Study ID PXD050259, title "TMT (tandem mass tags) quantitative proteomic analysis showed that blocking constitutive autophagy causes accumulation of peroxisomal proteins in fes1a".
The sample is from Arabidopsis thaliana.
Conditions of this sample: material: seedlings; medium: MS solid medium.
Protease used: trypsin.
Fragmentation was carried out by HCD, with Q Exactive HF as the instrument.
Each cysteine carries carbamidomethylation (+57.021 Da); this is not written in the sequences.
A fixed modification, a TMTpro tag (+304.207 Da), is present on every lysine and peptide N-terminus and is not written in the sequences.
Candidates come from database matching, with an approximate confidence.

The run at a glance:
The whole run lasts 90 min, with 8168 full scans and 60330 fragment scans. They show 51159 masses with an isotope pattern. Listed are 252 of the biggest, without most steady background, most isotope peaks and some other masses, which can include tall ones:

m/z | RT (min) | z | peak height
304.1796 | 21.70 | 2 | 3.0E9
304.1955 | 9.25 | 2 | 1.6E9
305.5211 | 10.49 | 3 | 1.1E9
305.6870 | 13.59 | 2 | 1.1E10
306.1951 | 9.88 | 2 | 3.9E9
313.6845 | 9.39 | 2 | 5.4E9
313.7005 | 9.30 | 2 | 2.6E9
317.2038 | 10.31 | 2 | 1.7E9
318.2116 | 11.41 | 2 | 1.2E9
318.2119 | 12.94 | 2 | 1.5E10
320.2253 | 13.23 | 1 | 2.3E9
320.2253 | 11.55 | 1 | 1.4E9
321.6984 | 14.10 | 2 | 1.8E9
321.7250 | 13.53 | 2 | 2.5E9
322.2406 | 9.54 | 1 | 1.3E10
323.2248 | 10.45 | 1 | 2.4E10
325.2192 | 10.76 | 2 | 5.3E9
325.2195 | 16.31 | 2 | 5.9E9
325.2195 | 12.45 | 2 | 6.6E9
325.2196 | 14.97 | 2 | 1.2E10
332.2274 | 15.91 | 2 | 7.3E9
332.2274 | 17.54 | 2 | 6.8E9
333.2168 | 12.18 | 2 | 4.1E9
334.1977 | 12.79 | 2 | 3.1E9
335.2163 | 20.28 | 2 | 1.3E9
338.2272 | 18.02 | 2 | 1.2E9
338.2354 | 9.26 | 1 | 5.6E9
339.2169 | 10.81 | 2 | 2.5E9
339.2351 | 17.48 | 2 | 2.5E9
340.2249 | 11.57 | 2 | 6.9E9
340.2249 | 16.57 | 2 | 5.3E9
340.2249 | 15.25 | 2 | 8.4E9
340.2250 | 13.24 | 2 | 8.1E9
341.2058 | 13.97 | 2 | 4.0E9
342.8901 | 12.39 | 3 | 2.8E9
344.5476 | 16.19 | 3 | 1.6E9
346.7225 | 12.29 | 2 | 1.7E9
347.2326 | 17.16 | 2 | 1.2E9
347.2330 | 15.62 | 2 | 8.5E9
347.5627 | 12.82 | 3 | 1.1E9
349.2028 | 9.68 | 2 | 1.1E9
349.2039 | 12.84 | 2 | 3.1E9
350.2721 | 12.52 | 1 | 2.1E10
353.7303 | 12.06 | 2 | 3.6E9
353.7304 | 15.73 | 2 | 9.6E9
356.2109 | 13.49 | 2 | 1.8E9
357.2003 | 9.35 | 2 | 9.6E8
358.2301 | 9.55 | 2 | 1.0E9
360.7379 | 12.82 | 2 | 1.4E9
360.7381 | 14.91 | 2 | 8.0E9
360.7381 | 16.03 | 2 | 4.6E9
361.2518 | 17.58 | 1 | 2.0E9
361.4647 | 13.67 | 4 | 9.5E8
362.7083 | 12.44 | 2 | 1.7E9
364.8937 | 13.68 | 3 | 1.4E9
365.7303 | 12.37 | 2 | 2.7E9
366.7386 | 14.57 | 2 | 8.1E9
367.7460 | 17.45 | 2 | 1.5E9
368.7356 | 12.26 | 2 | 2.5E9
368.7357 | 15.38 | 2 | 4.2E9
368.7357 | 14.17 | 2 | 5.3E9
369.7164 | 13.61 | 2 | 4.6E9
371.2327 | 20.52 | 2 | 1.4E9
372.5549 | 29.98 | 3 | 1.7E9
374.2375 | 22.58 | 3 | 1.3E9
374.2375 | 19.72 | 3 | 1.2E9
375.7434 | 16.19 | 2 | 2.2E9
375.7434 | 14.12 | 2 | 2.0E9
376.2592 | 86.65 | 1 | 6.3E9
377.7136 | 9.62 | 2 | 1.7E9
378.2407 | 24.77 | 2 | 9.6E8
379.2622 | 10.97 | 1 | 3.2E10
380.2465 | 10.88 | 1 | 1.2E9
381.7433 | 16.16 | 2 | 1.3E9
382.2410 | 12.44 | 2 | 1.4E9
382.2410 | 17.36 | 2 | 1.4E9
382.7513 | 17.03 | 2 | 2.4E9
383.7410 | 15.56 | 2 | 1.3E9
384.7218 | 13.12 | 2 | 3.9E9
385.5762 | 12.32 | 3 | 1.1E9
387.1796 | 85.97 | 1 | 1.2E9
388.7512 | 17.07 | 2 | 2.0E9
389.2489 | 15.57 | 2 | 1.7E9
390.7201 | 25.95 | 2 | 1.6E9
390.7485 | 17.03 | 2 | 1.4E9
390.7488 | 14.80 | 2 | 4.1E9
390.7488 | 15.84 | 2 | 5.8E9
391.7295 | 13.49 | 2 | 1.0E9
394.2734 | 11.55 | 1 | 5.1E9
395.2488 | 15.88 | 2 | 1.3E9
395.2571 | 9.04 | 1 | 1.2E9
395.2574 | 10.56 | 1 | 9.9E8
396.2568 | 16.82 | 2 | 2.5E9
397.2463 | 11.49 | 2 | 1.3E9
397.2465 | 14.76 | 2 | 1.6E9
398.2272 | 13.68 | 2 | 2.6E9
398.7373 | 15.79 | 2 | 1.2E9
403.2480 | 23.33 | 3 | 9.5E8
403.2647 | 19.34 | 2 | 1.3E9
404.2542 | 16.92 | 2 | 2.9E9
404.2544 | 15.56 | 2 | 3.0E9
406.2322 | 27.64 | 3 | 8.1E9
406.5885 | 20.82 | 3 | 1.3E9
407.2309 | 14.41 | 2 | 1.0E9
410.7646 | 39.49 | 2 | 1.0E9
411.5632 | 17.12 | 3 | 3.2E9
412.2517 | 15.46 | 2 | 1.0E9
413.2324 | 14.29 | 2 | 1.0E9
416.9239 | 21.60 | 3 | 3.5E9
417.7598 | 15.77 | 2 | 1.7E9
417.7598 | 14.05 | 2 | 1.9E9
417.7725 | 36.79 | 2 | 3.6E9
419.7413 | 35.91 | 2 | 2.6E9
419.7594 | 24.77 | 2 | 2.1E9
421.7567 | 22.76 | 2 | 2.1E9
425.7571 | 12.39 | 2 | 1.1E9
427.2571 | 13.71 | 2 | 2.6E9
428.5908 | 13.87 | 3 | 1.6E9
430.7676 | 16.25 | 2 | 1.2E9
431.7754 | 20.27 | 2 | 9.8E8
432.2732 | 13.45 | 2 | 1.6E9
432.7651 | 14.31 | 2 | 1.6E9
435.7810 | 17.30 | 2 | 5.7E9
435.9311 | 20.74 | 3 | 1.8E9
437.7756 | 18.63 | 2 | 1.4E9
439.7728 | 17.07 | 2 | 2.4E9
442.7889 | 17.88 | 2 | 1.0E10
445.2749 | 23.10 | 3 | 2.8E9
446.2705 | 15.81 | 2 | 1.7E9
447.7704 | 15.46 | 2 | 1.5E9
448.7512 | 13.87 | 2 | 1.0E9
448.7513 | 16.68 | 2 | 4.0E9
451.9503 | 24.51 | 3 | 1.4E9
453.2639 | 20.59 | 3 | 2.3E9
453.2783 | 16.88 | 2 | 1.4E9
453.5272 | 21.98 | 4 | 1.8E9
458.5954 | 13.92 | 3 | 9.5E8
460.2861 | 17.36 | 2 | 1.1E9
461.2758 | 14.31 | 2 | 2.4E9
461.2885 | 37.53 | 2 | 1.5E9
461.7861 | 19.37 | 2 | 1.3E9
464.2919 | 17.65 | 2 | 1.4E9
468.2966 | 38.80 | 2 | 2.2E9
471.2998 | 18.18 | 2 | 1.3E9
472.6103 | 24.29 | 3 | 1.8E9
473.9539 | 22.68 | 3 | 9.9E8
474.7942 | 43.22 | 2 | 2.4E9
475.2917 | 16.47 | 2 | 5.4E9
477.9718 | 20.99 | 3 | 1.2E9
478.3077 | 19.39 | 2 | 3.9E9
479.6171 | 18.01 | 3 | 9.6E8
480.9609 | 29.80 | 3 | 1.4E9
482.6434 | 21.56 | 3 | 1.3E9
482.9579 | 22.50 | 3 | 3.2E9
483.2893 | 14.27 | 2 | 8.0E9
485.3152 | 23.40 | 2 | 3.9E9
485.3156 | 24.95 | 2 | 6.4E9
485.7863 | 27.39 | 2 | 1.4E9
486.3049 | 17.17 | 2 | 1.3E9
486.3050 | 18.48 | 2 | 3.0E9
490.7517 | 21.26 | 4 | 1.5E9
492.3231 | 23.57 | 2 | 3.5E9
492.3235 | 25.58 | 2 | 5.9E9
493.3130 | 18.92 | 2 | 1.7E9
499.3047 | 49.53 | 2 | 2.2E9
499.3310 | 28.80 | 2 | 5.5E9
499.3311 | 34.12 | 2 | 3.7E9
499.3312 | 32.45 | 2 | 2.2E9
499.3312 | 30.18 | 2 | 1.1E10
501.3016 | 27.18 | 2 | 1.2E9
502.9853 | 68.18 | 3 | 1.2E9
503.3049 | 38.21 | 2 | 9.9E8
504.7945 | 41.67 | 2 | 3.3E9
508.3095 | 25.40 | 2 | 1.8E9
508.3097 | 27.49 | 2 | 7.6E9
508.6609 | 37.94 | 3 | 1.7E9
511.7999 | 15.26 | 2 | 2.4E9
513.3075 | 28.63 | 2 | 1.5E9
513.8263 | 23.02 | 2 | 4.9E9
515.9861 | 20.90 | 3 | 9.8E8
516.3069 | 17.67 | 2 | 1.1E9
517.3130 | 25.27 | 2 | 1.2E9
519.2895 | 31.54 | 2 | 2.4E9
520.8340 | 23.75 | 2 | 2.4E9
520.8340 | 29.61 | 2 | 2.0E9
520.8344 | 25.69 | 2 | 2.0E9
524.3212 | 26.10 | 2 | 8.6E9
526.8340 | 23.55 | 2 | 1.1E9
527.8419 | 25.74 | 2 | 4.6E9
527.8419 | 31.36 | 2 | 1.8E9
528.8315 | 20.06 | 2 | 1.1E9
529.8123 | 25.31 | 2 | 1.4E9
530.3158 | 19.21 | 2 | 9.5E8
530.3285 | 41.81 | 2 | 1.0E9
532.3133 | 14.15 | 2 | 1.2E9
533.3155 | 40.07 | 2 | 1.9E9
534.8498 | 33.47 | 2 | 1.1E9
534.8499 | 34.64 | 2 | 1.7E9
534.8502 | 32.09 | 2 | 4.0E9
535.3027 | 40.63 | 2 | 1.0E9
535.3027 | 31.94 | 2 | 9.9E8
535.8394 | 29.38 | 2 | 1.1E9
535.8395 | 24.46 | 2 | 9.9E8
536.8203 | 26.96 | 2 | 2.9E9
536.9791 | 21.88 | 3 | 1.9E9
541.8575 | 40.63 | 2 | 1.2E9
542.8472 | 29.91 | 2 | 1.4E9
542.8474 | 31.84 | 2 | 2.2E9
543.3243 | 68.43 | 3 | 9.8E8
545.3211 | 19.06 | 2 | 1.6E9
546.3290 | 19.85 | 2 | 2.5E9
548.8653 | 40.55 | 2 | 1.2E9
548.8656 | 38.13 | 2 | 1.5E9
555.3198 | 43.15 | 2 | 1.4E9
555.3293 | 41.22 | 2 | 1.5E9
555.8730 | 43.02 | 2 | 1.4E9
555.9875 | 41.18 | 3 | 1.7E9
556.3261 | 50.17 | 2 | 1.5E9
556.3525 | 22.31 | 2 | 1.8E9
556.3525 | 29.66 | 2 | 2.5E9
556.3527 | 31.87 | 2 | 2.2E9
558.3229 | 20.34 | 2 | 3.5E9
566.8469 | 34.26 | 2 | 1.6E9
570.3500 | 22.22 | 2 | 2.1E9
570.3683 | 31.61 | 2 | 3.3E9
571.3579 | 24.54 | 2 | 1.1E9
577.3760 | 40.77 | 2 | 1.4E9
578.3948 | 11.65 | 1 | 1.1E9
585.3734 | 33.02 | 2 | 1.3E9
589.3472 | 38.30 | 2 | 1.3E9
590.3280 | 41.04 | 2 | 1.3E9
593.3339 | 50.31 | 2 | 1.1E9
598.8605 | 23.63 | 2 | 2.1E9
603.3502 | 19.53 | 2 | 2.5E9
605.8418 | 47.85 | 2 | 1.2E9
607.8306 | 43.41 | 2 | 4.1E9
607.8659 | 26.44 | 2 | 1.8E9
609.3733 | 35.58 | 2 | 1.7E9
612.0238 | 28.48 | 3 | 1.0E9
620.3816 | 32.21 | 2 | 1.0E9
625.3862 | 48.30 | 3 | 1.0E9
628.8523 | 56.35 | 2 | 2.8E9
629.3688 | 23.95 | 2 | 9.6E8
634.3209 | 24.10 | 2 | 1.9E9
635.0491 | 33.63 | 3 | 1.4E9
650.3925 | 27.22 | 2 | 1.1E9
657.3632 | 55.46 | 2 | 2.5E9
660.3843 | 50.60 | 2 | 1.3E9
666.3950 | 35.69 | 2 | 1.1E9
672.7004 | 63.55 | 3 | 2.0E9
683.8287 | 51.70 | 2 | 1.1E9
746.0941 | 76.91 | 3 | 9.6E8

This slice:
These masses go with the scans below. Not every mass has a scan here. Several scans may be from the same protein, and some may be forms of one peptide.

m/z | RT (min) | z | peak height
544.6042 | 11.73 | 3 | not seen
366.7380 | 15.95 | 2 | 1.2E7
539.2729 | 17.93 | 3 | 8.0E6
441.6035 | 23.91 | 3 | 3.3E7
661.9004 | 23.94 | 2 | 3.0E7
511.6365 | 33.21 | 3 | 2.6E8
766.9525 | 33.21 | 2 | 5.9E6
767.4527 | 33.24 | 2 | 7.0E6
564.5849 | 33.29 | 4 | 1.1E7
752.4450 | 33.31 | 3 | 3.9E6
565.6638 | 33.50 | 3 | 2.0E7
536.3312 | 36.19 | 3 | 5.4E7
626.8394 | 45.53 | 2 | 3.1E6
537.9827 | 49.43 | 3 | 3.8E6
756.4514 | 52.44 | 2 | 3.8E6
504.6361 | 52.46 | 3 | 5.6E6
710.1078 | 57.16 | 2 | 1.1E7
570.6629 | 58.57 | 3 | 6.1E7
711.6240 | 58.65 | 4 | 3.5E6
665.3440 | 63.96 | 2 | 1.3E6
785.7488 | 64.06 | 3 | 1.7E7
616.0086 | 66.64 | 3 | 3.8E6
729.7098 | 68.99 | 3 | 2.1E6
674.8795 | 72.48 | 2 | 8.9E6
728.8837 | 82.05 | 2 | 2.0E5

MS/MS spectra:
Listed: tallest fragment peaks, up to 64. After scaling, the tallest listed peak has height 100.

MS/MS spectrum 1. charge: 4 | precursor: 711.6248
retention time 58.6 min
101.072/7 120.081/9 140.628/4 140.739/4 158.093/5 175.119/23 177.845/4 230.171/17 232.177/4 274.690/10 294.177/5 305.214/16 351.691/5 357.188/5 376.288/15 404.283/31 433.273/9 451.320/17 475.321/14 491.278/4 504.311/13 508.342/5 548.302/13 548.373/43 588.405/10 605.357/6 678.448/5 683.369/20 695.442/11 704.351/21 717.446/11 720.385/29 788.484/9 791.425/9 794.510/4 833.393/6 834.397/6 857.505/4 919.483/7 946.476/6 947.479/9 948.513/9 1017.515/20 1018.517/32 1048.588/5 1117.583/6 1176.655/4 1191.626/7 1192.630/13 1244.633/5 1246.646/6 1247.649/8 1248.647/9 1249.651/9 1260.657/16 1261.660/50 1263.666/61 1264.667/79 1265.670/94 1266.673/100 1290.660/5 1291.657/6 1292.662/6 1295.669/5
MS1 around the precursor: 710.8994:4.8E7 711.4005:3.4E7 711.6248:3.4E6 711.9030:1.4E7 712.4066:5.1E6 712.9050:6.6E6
Assignments: [(101.07, "imm(Q)"), (120.08, "imm(F)"), (274.69, "y2++"), (305.21, "cleaved tag"), (433.27, "b2"), (451.32, "y1"), (504.31, "b3"), (548.37, "y2"), (605.36, "b4"), (695.44, "y3"), (720.39, "b5"), (791.43, "b6"), (794.51, "y4"), (919.48, "b7"), (1018.52, "y16-NH3++")]
Match: GAATDAQN[Deamidated]GGTENQQSTIVFPK, 0.55; GAATDAQNGGTENQQSTIVFPK selected as M+1, 0.15; GAATDAQNGGTEN[Deamidated]QQSTIVFPK, 0.10
Source protein: Heat shock 70 kDa protein 15 (HSP70-15, F4HQD4)

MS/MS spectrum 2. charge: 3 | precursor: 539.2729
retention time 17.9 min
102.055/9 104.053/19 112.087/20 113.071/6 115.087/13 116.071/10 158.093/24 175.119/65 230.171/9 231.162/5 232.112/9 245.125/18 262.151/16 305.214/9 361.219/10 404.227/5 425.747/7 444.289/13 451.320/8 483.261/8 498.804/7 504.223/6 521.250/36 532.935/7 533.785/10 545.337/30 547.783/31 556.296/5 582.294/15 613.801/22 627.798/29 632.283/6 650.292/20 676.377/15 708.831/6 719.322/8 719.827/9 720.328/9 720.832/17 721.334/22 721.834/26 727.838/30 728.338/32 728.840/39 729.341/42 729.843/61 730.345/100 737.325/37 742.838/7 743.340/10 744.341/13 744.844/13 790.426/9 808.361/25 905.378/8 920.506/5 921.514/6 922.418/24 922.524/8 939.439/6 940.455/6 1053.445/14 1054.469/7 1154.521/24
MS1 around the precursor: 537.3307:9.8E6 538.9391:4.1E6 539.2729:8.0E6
Assignments: [(102.06, "imm(E)"), (104.05, "imm(M)"), (112.09, "imm(R-NH3)"), (158.09, "y1-NH3"), (175.12, "y1"), (231.16, "b1++"), (245.13, "y2-NH3"), (262.15, "y2"), (305.21, "cleaved tag"), (361.22, "y3"), (404.23, "b4++"), (483.26, "b6++"), (504.22, "y4-NH3"), (521.25, "y4"), (532.94, "prec-H2O+++"), (545.34, "b2-NH3"), (547.78, "b7++"), (627.80, "b8++"), (632.28, "y5-H2O"), (650.29, "y5"), (676.38, "b3-NH3"), (737.33, "y6"), (790.43, "b4-NH3"), (808.36, "y7"), (905.38, "y8-NH3"), (1053.45, "y9")]
Match: RTMNASECVSR selected as M+1, 0.99
Source protein: Heat shock 70 kDa protein 15 (HSP70-15, F4HQD4) (or a close relative)

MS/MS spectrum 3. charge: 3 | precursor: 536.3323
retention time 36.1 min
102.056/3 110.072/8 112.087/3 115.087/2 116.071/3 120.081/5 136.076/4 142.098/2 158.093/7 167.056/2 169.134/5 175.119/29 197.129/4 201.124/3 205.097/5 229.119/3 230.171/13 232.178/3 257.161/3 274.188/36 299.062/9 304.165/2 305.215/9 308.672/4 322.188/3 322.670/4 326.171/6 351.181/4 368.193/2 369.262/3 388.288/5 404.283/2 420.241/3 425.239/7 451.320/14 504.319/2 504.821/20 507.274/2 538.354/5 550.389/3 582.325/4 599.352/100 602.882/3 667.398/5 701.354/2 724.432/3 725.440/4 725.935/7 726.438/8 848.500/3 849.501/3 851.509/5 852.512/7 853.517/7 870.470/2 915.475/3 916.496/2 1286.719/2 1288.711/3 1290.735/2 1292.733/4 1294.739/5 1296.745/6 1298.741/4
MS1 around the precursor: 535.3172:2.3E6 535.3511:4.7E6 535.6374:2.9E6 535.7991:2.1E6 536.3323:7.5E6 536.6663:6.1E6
Assignments: [(102.06, "imm(E)"), (112.09, "imm(R-NH3)"), (158.09, "y1-NH3"), (169.13, "internal PV-CO"), (175.12, "y1"), (197.13, "internal PV"), (201.12, "internal VE-CO"), (229.12, "internal VE"), (257.16, "y2-NH3"), (274.19, "y2"), (305.22, "cleaved tag"), (326.17, "internal PVE"), (369.26, "b1++"), (425.24, "internal PVEV"), (504.82, "b4++"), (582.33, "y5-NH3"), (599.35, "y5"), (602.88, "b6++"), (667.40, "b7++"), (870.47, "y8")]
Match: KVGDPVEVR, 0.99
Source protein: Heat shock 70 kDa protein 15 (HSP70-15, F4HQD4) (or a close relative)

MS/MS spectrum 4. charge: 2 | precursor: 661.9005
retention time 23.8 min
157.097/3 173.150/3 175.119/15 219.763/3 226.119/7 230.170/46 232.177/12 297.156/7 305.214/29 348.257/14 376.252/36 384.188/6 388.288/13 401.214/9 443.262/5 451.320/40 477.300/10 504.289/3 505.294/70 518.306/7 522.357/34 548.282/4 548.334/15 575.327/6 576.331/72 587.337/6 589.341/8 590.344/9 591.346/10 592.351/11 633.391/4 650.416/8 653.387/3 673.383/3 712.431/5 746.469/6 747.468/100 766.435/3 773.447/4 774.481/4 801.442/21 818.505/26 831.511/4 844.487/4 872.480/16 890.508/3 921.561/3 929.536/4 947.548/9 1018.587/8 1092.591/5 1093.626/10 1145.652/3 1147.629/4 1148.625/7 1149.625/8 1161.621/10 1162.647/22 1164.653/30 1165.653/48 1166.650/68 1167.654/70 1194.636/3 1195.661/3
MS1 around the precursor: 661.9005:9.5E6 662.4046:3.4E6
Assignments: [(226.12, "internal PQ"), (297.16, "internal APQ"), (305.21, "cleaved tag"), (348.26, "a1"), (376.25, "b1"), (451.32, "y1"), (477.30, "a2"), (505.29, "b2"), (522.36, "y2"), (548.33, "a3"), (576.33, "b3"), (633.39, "y3-NH3"), (650.42, "y3"), (653.39, "prec-NH3++"), (673.38, "b4"), (747.47, "y4"), (773.45, "a5"), (801.44, "b5"), (818.51, "y5"), (844.49, "a6"), (872.48, "b6"), (929.54, "y6-H2O"), (947.55, "y6")]
Match: AEAPQAK, 0.99
Source protein: Heat shock 70 kDa protein 15 (HSP70-15, F4HQD4) (or a close relative)

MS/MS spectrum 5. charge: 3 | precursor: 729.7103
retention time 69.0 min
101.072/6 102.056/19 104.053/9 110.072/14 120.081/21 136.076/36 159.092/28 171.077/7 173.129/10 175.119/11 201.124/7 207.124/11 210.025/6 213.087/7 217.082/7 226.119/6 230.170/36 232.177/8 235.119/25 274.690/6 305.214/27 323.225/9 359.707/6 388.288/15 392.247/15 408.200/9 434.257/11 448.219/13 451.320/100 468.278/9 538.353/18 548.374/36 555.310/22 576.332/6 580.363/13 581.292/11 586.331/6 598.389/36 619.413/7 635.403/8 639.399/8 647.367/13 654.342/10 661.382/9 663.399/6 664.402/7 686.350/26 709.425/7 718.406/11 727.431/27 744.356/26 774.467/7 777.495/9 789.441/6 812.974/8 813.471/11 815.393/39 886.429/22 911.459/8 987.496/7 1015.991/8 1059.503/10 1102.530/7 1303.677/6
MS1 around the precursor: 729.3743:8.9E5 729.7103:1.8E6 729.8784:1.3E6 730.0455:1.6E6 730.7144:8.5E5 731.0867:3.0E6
Assignments: [(102.06, "imm(E)"), (104.05, "imm(M)"), (120.08, "imm(F)"), (136.08, "imm(Y)"), (305.21, "cleaved tag"), (392.25, "b1"), (451.32, "y1"), (555.31, "b2"), (598.39, "y2"), (686.35, "b3"), (709.43, "y3-H2O"), (727.43, "y3"), (815.39, "b4"), (886.43, "b5")]
Match: SYMEATDGTSIEFK, 0.99
Source protein: Probable alpha,alpha-trehalose-phosphate synthase [UDP-forming] 8 (TPS8, Q0WUI9)

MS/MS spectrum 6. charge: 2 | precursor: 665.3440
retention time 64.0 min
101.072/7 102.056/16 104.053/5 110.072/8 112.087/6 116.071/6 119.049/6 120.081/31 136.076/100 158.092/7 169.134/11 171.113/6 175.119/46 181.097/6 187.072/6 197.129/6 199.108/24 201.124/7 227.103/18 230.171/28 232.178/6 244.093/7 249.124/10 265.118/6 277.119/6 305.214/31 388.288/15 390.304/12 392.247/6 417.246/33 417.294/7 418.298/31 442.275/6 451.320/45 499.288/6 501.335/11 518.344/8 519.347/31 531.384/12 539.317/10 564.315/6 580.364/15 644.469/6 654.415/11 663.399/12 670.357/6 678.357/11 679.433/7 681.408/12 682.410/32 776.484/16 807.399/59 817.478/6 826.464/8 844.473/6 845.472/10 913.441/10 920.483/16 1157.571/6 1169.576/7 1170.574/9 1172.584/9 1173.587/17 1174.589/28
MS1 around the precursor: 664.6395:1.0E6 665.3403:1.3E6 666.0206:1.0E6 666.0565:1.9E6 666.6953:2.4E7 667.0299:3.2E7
Assignments: [(101.07, "imm(Q)"), (102.06, "imm(E)"), (104.05, "imm(M)"), (112.09, "imm(R-NH3)"), (120.08, "imm(F)"), (158.09, "y1-NH3"), (175.12, "y1"), (305.21, "cleaved tag"), (392.25, "b1"), (417.25, "y3"), (539.32, "b2"), (670.36, "b3"), (913.44, "b5")]
Match: SFMQDLER, 0.90
Source protein: Probable alpha,alpha-trehalose-phosphate synthase [UDP-forming] 8 (TPS8, Q0WUI9) (or a close relative)
Probable co-eluting peptide: GMAGGEIVVTPVEK (3+), giving y1 451.32, b3 564.32, y2 580.36, b5 678.36, y3 679.43, y4 776.48, b6 807.40, b7 920.48

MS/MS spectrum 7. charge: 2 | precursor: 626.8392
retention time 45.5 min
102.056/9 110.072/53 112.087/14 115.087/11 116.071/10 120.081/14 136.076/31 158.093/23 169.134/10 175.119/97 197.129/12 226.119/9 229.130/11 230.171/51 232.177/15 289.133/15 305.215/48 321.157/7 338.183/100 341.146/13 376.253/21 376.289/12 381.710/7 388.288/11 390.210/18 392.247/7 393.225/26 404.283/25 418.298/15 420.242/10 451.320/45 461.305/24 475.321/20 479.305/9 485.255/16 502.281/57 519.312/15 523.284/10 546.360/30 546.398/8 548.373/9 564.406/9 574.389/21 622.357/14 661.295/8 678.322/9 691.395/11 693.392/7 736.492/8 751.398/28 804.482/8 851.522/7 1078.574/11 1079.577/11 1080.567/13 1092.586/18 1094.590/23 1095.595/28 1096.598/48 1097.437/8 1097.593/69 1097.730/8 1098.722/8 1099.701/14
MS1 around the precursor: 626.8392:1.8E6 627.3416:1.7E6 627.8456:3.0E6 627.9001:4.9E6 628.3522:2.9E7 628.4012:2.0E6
Assignments: [(102.06, "imm(E)"), (112.09, "imm(R-NH3)"), (158.09, "y1-NH3"), (175.12, "y1"), (289.13, "y2-NH3"), (305.22, "cleaved tag"), (392.25, "b1"), (485.26, "y4-NH3"), (502.28, "y4"), (523.28, "b2"), (622.36, "b3"), (751.40, "b4")]
Match: SMVEPVMR, 0.99
Source protein: Probable alpha,alpha-trehalose-phosphate synthase [UDP-forming] 8 (TPS8, Q0WUI9)

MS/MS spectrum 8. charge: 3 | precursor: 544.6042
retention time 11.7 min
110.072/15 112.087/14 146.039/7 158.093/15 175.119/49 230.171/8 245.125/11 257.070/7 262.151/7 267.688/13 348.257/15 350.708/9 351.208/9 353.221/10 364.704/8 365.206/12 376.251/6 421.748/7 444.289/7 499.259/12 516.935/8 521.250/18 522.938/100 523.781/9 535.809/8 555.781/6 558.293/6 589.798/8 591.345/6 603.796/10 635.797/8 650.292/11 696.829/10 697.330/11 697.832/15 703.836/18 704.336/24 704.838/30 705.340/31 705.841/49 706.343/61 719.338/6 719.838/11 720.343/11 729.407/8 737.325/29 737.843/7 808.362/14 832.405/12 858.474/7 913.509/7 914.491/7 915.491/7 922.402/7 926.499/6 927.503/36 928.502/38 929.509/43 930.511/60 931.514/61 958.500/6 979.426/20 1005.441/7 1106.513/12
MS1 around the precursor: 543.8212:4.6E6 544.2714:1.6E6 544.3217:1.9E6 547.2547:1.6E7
Assignments: [(112.09, "imm(R-NH3)"), (158.09, "y1-NH3"), (175.12, "y1"), (245.13, "y2-NH3"), (262.15, "y2"), (521.25, "y4"), (522.94, "prec-CH4SO+++"), (555.78, "b7++"), (635.80, "b8++"), (650.29, "y5"), (719.84, "b10-H2O++"), (720.34, "b10-H2O++ 13C"), (737.33, "y6"), (808.36, "y7"), (922.40, "y8"), (1005.44, "y9-CH4SO")]
Match: RTM[Oxidation]NASECVSR selected as M+1, 0.99
Source protein: Heat shock 70 kDa protein 15 (HSP70-15, F4HQD4) (or a close relative)

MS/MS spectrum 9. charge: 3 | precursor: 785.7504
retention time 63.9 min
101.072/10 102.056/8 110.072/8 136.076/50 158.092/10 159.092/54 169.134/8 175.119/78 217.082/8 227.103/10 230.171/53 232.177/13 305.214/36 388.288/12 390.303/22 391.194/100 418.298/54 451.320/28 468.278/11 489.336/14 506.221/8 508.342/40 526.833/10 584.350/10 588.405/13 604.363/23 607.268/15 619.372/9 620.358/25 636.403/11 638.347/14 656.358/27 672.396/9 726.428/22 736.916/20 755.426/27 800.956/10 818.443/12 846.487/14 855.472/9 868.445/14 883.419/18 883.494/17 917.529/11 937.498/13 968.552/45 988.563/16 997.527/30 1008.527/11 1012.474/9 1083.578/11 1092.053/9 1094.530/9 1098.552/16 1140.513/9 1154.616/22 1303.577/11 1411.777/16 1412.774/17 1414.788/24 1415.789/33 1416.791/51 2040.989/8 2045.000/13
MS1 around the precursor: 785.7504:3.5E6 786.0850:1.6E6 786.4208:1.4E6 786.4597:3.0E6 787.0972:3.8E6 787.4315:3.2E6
Assignments: [(101.07, "imm(Q)"), (102.06, "imm(E)"), (136.08, "imm(Y)"), (158.09, "y1-NH3"), (175.12, "y1"), (305.21, "cleaved tag"), (390.30, "a1"), (391.19, "y3"), (418.30, "b1"), (506.22, "y4"), (526.83, "b4++"), (607.27, "y5"), (620.36, "b3"), (672.40, "b6++"), (736.92, "b7++"), (818.44, "b8++"), (868.45, "y11++"), (883.42, "y7"), (1140.51, "y9"), (1303.58, "y10")]
Match: LSDKYQEYITDSER, 0.99
Source protein: Heat shock 70 kDa protein 15 (HSP70-15, F4HQD4) (or a close relative)
Probable co-eluting peptide: LADLEAAPAAVAR (2+), giving b2 489.34, y6 584.35, b3 604.36, y8 726.43, b5 846.49, y9 855.47, b6 917.53, y10 968.55, b7 988.56, y11 1083.58, y12 1154.62

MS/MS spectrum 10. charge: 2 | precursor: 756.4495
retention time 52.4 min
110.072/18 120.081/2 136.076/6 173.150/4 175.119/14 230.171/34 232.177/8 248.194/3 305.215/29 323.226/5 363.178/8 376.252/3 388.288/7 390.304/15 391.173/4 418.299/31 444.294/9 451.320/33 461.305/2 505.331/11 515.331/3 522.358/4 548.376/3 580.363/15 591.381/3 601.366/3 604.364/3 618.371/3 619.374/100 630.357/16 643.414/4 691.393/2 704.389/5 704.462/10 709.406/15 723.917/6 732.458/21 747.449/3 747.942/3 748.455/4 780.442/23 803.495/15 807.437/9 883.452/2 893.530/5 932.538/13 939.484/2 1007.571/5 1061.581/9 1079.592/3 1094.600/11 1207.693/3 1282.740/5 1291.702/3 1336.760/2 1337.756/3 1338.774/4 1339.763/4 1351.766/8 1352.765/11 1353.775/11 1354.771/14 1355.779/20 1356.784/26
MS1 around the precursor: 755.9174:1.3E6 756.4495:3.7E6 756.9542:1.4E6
Assignments: [(305.22, "cleaved tag"), (390.30, "a1"), (418.30, "b1"), (451.32, "y1"), (505.33, "b2"), (580.36, "y2"), (591.38, "a3"), (601.37, "b3-H2O"), (619.37, "b3"), (691.39, "y3-H2O"), (704.46, "a4"), (709.41, "y3"), (732.46, "b4"), (747.45, "prec-H2O++"), (747.94, "prec-NH3++"), (780.44, "y4"), (803.50, "b5"), (893.53, "y5"), (932.54, "b6"), (1007.57, "y6"), (1061.58, "b7"), (1094.60, "y7")]
Match: LSNIAEEK, 0.99
Source protein: TBC1 domain family member 15 (At5g52580, F4KG91)

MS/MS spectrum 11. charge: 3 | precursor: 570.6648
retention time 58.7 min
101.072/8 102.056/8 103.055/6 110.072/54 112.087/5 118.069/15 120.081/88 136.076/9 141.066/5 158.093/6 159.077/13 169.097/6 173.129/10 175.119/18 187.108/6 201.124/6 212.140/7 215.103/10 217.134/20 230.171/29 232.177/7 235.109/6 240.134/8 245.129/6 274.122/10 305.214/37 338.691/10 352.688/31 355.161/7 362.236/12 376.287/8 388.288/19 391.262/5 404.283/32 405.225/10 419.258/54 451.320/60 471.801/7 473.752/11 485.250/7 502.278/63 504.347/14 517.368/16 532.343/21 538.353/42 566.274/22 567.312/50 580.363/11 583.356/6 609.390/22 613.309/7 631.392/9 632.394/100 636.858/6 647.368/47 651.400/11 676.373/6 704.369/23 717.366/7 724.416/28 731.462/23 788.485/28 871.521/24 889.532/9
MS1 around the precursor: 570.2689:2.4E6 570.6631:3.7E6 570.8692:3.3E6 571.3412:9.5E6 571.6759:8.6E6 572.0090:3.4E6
Assignments: [(102.06, "imm(E)"), (110.07, "imm(H)"), (120.08, "imm(F)"), (305.21, "cleaved tag"), (352.69, "b3++"), (451.32, "y1"), (473.75, "b5++"), (567.31, "b2"), (580.36, "y2"), (651.40, "y3"), (676.37, "a3"), (704.37, "b3")]
Match: FDHIELAEK, 0.99
Source protein: Heat shock 70 kDa protein 15 (HSP70-15, F4HQD4) (or a close relative)

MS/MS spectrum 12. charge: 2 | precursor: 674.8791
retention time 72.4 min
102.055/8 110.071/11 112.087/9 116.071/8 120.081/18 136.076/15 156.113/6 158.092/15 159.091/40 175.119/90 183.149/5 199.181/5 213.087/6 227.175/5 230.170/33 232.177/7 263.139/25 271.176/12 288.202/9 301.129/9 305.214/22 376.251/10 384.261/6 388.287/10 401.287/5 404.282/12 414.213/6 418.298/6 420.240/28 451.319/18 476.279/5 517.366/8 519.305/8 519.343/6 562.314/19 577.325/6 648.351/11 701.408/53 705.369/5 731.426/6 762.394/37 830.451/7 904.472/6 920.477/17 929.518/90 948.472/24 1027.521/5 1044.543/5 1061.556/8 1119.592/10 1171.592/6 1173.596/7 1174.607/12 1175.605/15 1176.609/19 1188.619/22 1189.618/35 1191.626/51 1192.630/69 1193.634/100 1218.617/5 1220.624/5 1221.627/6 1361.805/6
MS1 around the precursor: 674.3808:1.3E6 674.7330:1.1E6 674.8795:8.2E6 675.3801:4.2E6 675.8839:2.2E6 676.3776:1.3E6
Assignments: [(102.06, "imm(E)"), (112.09, "imm(R-NH3)"), (158.09, "y1-NH3"), (159.09, "imm(W)"), (175.12, "y1"), (271.18, "y2-NH3"), (288.20, "y2"), (301.13, "internal GGW"), (305.21, "cleaved tag"), (384.26, "y3-NH3"), (401.29, "y3"), (414.21, "internal GGWL"), (420.24, "b1"), (519.31, "b2"), (648.35, "b3"), (701.41, "y6"), (705.37, "b4"), (762.39, "b5"), (830.45, "y7"), (920.48, "a6"), (929.52, "y8"), (948.47, "b6"), (1061.56, "b7")]
Match: DVEGGWLLR, 0.99
Source protein: Cytochrome b (MT-CYB, P42792)

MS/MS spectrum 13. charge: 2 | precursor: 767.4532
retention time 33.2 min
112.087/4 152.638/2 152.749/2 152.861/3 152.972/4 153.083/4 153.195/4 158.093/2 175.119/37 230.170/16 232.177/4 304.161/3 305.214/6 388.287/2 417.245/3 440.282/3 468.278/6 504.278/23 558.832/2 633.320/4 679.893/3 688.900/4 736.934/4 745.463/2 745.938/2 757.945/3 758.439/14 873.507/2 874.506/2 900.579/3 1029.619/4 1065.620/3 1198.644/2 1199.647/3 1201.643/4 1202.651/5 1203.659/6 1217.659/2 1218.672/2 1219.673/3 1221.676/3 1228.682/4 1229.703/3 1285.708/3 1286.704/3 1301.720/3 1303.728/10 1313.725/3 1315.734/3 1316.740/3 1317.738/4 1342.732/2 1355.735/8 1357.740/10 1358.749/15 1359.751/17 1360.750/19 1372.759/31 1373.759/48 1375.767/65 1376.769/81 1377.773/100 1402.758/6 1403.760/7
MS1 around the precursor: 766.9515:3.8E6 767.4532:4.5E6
Assignments: [(112.09, "imm(R-NH3)"), (158.09, "y1-NH3"), (175.12, "y1"), (304.16, "y2"), (305.21, "cleaved tag"), (417.25, "y3"), (440.28, "a1"), (468.28, "b1"), (504.28, "y4"), (558.83, "b4++"), (633.32, "y5"), (679.89, "b6++"), (757.95, "prec-H2O++"), (758.44, "prec-NH3++"), (900.58, "b2"), (1029.62, "b3"), (1065.62, "y6")]
Match: YKESLER selected as M+1, 0.99
Source protein: Heat shock 70 kDa protein 15 (HSP70-15, F4HQD4) (or a close relative)

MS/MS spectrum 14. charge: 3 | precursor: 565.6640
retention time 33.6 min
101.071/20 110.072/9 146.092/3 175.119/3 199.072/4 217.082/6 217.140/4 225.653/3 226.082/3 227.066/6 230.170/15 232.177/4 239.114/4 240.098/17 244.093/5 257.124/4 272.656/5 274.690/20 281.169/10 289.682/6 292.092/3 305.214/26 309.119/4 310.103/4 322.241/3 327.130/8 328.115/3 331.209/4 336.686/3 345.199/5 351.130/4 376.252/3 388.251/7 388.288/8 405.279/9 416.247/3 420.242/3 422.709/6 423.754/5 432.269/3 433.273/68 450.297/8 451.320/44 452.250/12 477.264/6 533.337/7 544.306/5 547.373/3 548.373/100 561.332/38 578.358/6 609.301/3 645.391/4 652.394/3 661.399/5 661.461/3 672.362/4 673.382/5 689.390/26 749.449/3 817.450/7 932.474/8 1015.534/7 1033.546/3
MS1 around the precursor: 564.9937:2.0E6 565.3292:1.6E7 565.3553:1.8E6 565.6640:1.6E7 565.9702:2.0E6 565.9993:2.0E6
Assignments: [(101.07, "imm(Q)"), (199.07, "internal DT-H2O"), (217.08, "internal DT"), (244.09, "internal QD"), (257.12, "internal QQ"), (274.69, "y2++"), (305.21, "cleaved tag"), (405.28, "a1"), (433.27, "b1"), (451.32, "y1"), (533.34, "a2"), (544.31, "b2-NH3"), (548.37, "y2"), (561.33, "b2"), (661.40, "a3"), (661.46, "y3"), (672.36, "b3-NH3"), (689.39, "b3"), (817.45, "b4"), (932.47, "b5")]
Match: QQQQDTLPK selected as M+1, 0.99
Source protein: Heat shock 70 kDa protein 15 (HSP70-15, F4HQD4) (or a close relative)

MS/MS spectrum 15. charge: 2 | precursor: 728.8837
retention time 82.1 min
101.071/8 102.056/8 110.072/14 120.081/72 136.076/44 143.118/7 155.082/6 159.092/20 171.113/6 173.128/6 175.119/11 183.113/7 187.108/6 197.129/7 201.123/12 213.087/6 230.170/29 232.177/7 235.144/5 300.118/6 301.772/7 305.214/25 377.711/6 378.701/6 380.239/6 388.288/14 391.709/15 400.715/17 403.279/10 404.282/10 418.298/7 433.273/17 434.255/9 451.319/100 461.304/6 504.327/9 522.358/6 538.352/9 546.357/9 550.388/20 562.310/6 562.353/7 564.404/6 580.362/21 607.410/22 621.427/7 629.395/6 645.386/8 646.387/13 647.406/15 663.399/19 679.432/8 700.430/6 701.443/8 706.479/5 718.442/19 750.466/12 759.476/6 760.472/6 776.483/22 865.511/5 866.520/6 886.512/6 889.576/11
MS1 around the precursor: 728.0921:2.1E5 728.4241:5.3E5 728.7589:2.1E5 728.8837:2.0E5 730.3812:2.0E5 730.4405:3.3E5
Assignments: -
Match: unknown

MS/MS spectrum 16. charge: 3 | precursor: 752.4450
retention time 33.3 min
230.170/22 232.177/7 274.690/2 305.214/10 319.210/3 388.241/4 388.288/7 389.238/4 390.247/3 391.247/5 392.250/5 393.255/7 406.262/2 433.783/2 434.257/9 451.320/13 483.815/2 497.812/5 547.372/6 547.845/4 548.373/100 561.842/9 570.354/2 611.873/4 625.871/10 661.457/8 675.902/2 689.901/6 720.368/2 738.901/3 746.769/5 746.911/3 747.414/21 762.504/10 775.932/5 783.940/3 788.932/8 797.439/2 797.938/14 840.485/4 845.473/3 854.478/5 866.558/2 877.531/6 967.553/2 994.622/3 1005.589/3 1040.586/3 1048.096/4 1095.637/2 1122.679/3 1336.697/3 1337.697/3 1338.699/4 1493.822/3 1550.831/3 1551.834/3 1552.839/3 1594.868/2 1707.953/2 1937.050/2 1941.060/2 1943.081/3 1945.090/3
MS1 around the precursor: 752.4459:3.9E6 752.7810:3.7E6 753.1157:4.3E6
Assignments: [(274.69, "y2++"), (305.21, "cleaved tag"), (406.26, "a1"), (433.78, "b2++"), (434.26, "b1"), (451.32, "y1"), (497.81, "b3++"), (548.37, "y2"), (561.84, "b4++"), (625.87, "b5++"), (661.46, "y3"), (689.90, "b6++"), (738.90, "b7-NH3++"), (746.77, "prec-NH3+++"), (747.41, "b7++"), (762.50, "y4"), (788.93, "b8-H2O++"), (797.94, "b8++"), (845.47, "b9-H2O++"), (854.48, "b9++"), (866.56, "b2"), (877.53, "y5"), (994.62, "b3"), (1005.59, "y6"), (1122.68, "b4"), (1493.82, "b7"), (1594.87, "b8"), (1707.95, "b9")]
Match: EKQQQQDTLPK, 0.99
Source protein: Heat shock 70 kDa protein 15 (HSP70-15, F4HQD4)

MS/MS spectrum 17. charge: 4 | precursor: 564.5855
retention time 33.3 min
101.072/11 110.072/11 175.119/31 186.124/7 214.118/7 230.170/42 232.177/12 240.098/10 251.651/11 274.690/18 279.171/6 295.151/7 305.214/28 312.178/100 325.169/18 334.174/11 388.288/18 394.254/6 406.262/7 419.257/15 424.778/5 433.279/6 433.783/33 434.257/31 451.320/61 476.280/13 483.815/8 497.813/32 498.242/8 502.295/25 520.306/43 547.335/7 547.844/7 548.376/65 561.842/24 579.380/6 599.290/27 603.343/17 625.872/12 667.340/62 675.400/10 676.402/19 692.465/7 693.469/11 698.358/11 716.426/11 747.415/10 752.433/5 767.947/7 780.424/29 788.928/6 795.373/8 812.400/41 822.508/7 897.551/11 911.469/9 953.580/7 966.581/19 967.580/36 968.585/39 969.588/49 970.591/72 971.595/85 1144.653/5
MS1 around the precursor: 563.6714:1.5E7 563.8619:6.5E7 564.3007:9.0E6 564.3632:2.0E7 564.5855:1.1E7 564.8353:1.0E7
The same neutral mass as scan 16, at another charge and at about the same time. The peaks in common include that scan's b2++, b3++, b4++, b5++, b7++, y1, y2 and y2++.
Assignments: [(101.07, "imm(Q)"), (274.69, "y2++"), (305.21, "cleaved tag"), (406.26, "a1"), (424.78, "b2-H2O++"), (433.78, "b2++"), (434.26, "b1"), (451.32, "y1"), (497.81, "b3++"), (548.38, "y2"), (561.84, "b4++"), (625.87, "b5++"), (747.42, "b7++"), (788.93, "b8-H2O++")]
Match: EKQQQQDTLPK, 0.99
Source protein: Heat shock 70 kDa protein 15 (HSP70-15, F4HQD4)
Probable co-eluting peptide: NTM[Oxidation]LVNVTADHR (3+), giving y1 175.12, y2 312.18, y4 498.24, b2 520.31, y5 599.29, b3 667.34, y6 698.36, b4 780.42, y7 812.40, y8 911.47

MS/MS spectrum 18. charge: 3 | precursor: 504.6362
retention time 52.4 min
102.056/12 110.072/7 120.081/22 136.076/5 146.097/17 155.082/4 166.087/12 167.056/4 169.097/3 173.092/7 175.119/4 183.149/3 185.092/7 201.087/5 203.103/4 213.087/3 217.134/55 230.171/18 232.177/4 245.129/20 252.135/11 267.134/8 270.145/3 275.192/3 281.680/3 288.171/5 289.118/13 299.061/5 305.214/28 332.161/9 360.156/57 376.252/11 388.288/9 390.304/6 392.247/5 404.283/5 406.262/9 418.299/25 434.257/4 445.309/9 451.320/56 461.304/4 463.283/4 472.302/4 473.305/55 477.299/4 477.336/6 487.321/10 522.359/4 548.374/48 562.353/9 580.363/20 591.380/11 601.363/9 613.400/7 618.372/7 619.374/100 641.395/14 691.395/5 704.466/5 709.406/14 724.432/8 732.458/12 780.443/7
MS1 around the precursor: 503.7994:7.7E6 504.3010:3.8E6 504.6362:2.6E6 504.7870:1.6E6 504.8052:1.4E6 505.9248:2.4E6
Same neutral mass as scan 10, in a different charge state and at about the same time. Shared peaks include scan 10's b1, b3, b4, y1, y2, y3 and y4.
Assignments: [(102.06, "imm(E)"), (281.68, "y2-H2O++"), (305.21, "cleaved tag"), (390.30, "a1"), (418.30, "b1"), (451.32, "y1"), (477.34, "a2"), (487.32, "b2-H2O"), (562.35, "y2-H2O"), (580.36, "y2"), (591.38, "a3"), (601.36, "b3-H2O"), (619.37, "b3"), (691.40, "y3-H2O"), (704.47, "a4"), (709.41, "y3"), (732.46, "b4"), (780.44, "y4")]
Match: LSNIAEEK, 0.99
Source protein: TBC1 domain family member 15 (At5g52580, F4KG91)

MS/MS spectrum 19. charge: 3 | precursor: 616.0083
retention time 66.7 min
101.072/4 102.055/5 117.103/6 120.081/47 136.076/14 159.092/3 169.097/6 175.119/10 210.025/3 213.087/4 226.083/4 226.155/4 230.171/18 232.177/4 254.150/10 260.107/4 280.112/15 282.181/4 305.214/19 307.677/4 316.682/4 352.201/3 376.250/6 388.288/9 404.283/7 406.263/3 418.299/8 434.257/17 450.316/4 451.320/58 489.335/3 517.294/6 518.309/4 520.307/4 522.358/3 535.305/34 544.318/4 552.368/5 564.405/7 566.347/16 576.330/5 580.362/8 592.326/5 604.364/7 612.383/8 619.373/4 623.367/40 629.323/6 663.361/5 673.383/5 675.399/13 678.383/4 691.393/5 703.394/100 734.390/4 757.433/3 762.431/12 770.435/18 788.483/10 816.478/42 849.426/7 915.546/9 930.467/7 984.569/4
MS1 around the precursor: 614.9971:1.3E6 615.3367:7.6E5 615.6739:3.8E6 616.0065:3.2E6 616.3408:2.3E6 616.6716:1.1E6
Assignments: [(102.06, "imm(E)"), (120.08, "imm(F)"), (169.10, "internal PA"), (260.11, "internal VC"), (282.18, "internal PAI"), (305.21, "cleaved tag"), (406.26, "a1"), (434.26, "b1"), (451.32, "y1"), (517.29, "b2-H2O"), (535.31, "b2"), (566.35, "y2"), (604.36, "a3"), (623.37, "y3"), (675.40, "a4"), (703.39, "b4"), (770.44, "y4"), (788.48, "a5"), (816.48, "b5"), (915.55, "b6"), (930.47, "y5")]
Match: ETPAIVCFGDK selected as M+1, 0.99
Source protein: Heat shock 70 kDa protein 15 (HSP70-15, F4HQD4) (or a close relative)

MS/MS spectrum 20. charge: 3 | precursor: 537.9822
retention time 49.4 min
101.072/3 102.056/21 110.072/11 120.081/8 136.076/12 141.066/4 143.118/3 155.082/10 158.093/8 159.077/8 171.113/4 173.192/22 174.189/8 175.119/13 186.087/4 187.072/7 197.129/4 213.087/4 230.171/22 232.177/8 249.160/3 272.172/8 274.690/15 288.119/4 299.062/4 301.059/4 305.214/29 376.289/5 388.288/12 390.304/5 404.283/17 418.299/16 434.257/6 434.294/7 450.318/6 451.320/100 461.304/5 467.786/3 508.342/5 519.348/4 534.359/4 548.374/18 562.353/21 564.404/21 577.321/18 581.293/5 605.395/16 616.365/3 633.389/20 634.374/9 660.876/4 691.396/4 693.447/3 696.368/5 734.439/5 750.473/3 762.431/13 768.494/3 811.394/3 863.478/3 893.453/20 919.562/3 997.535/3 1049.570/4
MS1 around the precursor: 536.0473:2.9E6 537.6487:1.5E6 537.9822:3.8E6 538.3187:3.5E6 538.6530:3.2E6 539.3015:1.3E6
Assignments: [(274.69, "y2++"), (305.21, "cleaved tag"), (390.30, "a1"), (418.30, "b1"), (434.29, "y1-NH3"), (451.32, "y1"), (519.35, "b2"), (548.37, "y2"), (605.40, "y3"), (616.37, "b3-H2O"), (634.37, "b3"), (691.40, "b4"), (893.45, "b6")]
Match: LTDGSDIGPK selected as M+1, 0.99
Source protein: Membrane-anchored ubiquitin-fold protein 1 (MUB1, Q9MAB9)

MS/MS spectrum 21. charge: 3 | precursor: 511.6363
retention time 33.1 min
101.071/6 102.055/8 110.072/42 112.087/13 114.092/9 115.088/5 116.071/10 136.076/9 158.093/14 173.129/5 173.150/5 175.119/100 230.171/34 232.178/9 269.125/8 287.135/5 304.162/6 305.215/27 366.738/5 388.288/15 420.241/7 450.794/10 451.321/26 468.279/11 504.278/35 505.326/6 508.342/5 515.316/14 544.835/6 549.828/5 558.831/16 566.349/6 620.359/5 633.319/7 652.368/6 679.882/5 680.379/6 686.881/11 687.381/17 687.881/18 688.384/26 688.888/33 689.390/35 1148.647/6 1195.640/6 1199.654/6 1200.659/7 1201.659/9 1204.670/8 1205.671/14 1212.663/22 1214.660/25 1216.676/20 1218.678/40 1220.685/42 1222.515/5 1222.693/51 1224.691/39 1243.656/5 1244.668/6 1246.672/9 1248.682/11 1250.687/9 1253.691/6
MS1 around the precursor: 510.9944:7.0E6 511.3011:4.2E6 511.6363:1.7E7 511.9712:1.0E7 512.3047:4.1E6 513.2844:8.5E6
Assignments: [(102.06, "imm(E)"), (112.09, "imm(R-NH3)"), (136.08, "imm(Y)"), (158.09, "y1-NH3"), (175.12, "y1"), (287.14, "y2-NH3"), (304.16, "y2"), (305.22, "cleaved tag"), (450.79, "b2++"), (468.28, "b1"), (504.28, "y4"), (515.32, "b3++"), (549.83, "b4-H2O++"), (558.83, "b4++"), (633.32, "y5")]
Match: YKESLER, 0.99
Source protein: Heat shock 70 kDa protein 15 (HSP70-15, F4HQD4) (or a close relative)

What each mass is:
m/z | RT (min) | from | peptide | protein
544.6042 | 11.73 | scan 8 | RTM[Oxidation]NASECVSR selected as M+1 | HSP70-15 (or a close relative)
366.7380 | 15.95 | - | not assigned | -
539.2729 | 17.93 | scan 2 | RTMNASECVSR selected as M+1 | HSP70-15 (or a close relative)
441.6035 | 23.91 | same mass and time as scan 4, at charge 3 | AEAPQAK | HSP70-15 (or a close relative)
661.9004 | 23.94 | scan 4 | AEAPQAK | HSP70-15 (or a close relative)
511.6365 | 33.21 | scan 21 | YKESLER | HSP70-15 (or a close relative)
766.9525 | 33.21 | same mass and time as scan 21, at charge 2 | YKESLER | HSP70-15 (or a close relative)
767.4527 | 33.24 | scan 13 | YKESLER selected as M+1 | HSP70-15 (or a close relative)
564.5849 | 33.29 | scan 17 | EKQQQQDTLPK | HSP70-15
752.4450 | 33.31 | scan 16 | EKQQQQDTLPK | HSP70-15
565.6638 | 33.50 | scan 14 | QQQQDTLPK selected as M+1 | HSP70-15 (or a close relative)
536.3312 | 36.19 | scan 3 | KVGDPVEVR | HSP70-15 (or a close relative)
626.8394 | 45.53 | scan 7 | SMVEPVMR | TPS8
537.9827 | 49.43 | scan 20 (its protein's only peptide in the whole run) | LTDGSDIGPK selected as M+1 | MUB1 (rests on one peptide)
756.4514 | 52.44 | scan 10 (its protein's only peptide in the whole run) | LSNIAEEK | TBC1 domain family member 15 (F4KG91) (rests on one peptide)
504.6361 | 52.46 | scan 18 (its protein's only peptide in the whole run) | LSNIAEEK | TBC1 domain family member 15 (F4KG91) (rests on one peptide)
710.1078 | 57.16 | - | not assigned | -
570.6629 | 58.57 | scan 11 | FDHIELAEK | HSP70-15 (or a close relative)
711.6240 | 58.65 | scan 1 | GAATDAQN[Deamidated]GGTENQQSTIVFPK (uncertain) | HSP70-15
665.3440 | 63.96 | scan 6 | SFMQDLER | TPS8 (or a close relative)
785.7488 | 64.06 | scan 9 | LSDKYQEYITDSER | HSP70-15 (or a close relative)
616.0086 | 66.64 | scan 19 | ETPAIVCFGDK selected as M+1 | HSP70-15 (or a close relative)
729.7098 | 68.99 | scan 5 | SYMEATDGTSIEFK | TPS8
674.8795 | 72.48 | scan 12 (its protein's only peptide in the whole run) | DVEGGWLLR | MT-CYB (rests on one peptide)
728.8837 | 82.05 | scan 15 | not assigned | -

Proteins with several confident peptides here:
- Scans 1, 2, 3, 4, 8, 9, 11, 13, 14, 16, 17, 19 and 21: 10 peptides of Heat shock 70 kDa protein 15 (HSP70-15, F4HQD4). These scans cover residues 34-44, 361-371, 405-426, 637-650, 685-700, 725-733, 749-759 and 794-800 of its 831 residues. 8 of the peptides could also come from a close relative.
- Scans 5, 6 and 7: 3 peptides of Probable alpha,alpha-trehalose-phosphate synthase [UDP-forming] 8 (TPS8, Q0WUI9). These scans cover residues 534-541 and 678-699 of its 856 residues. 1 of the peptides could also come from a close relative.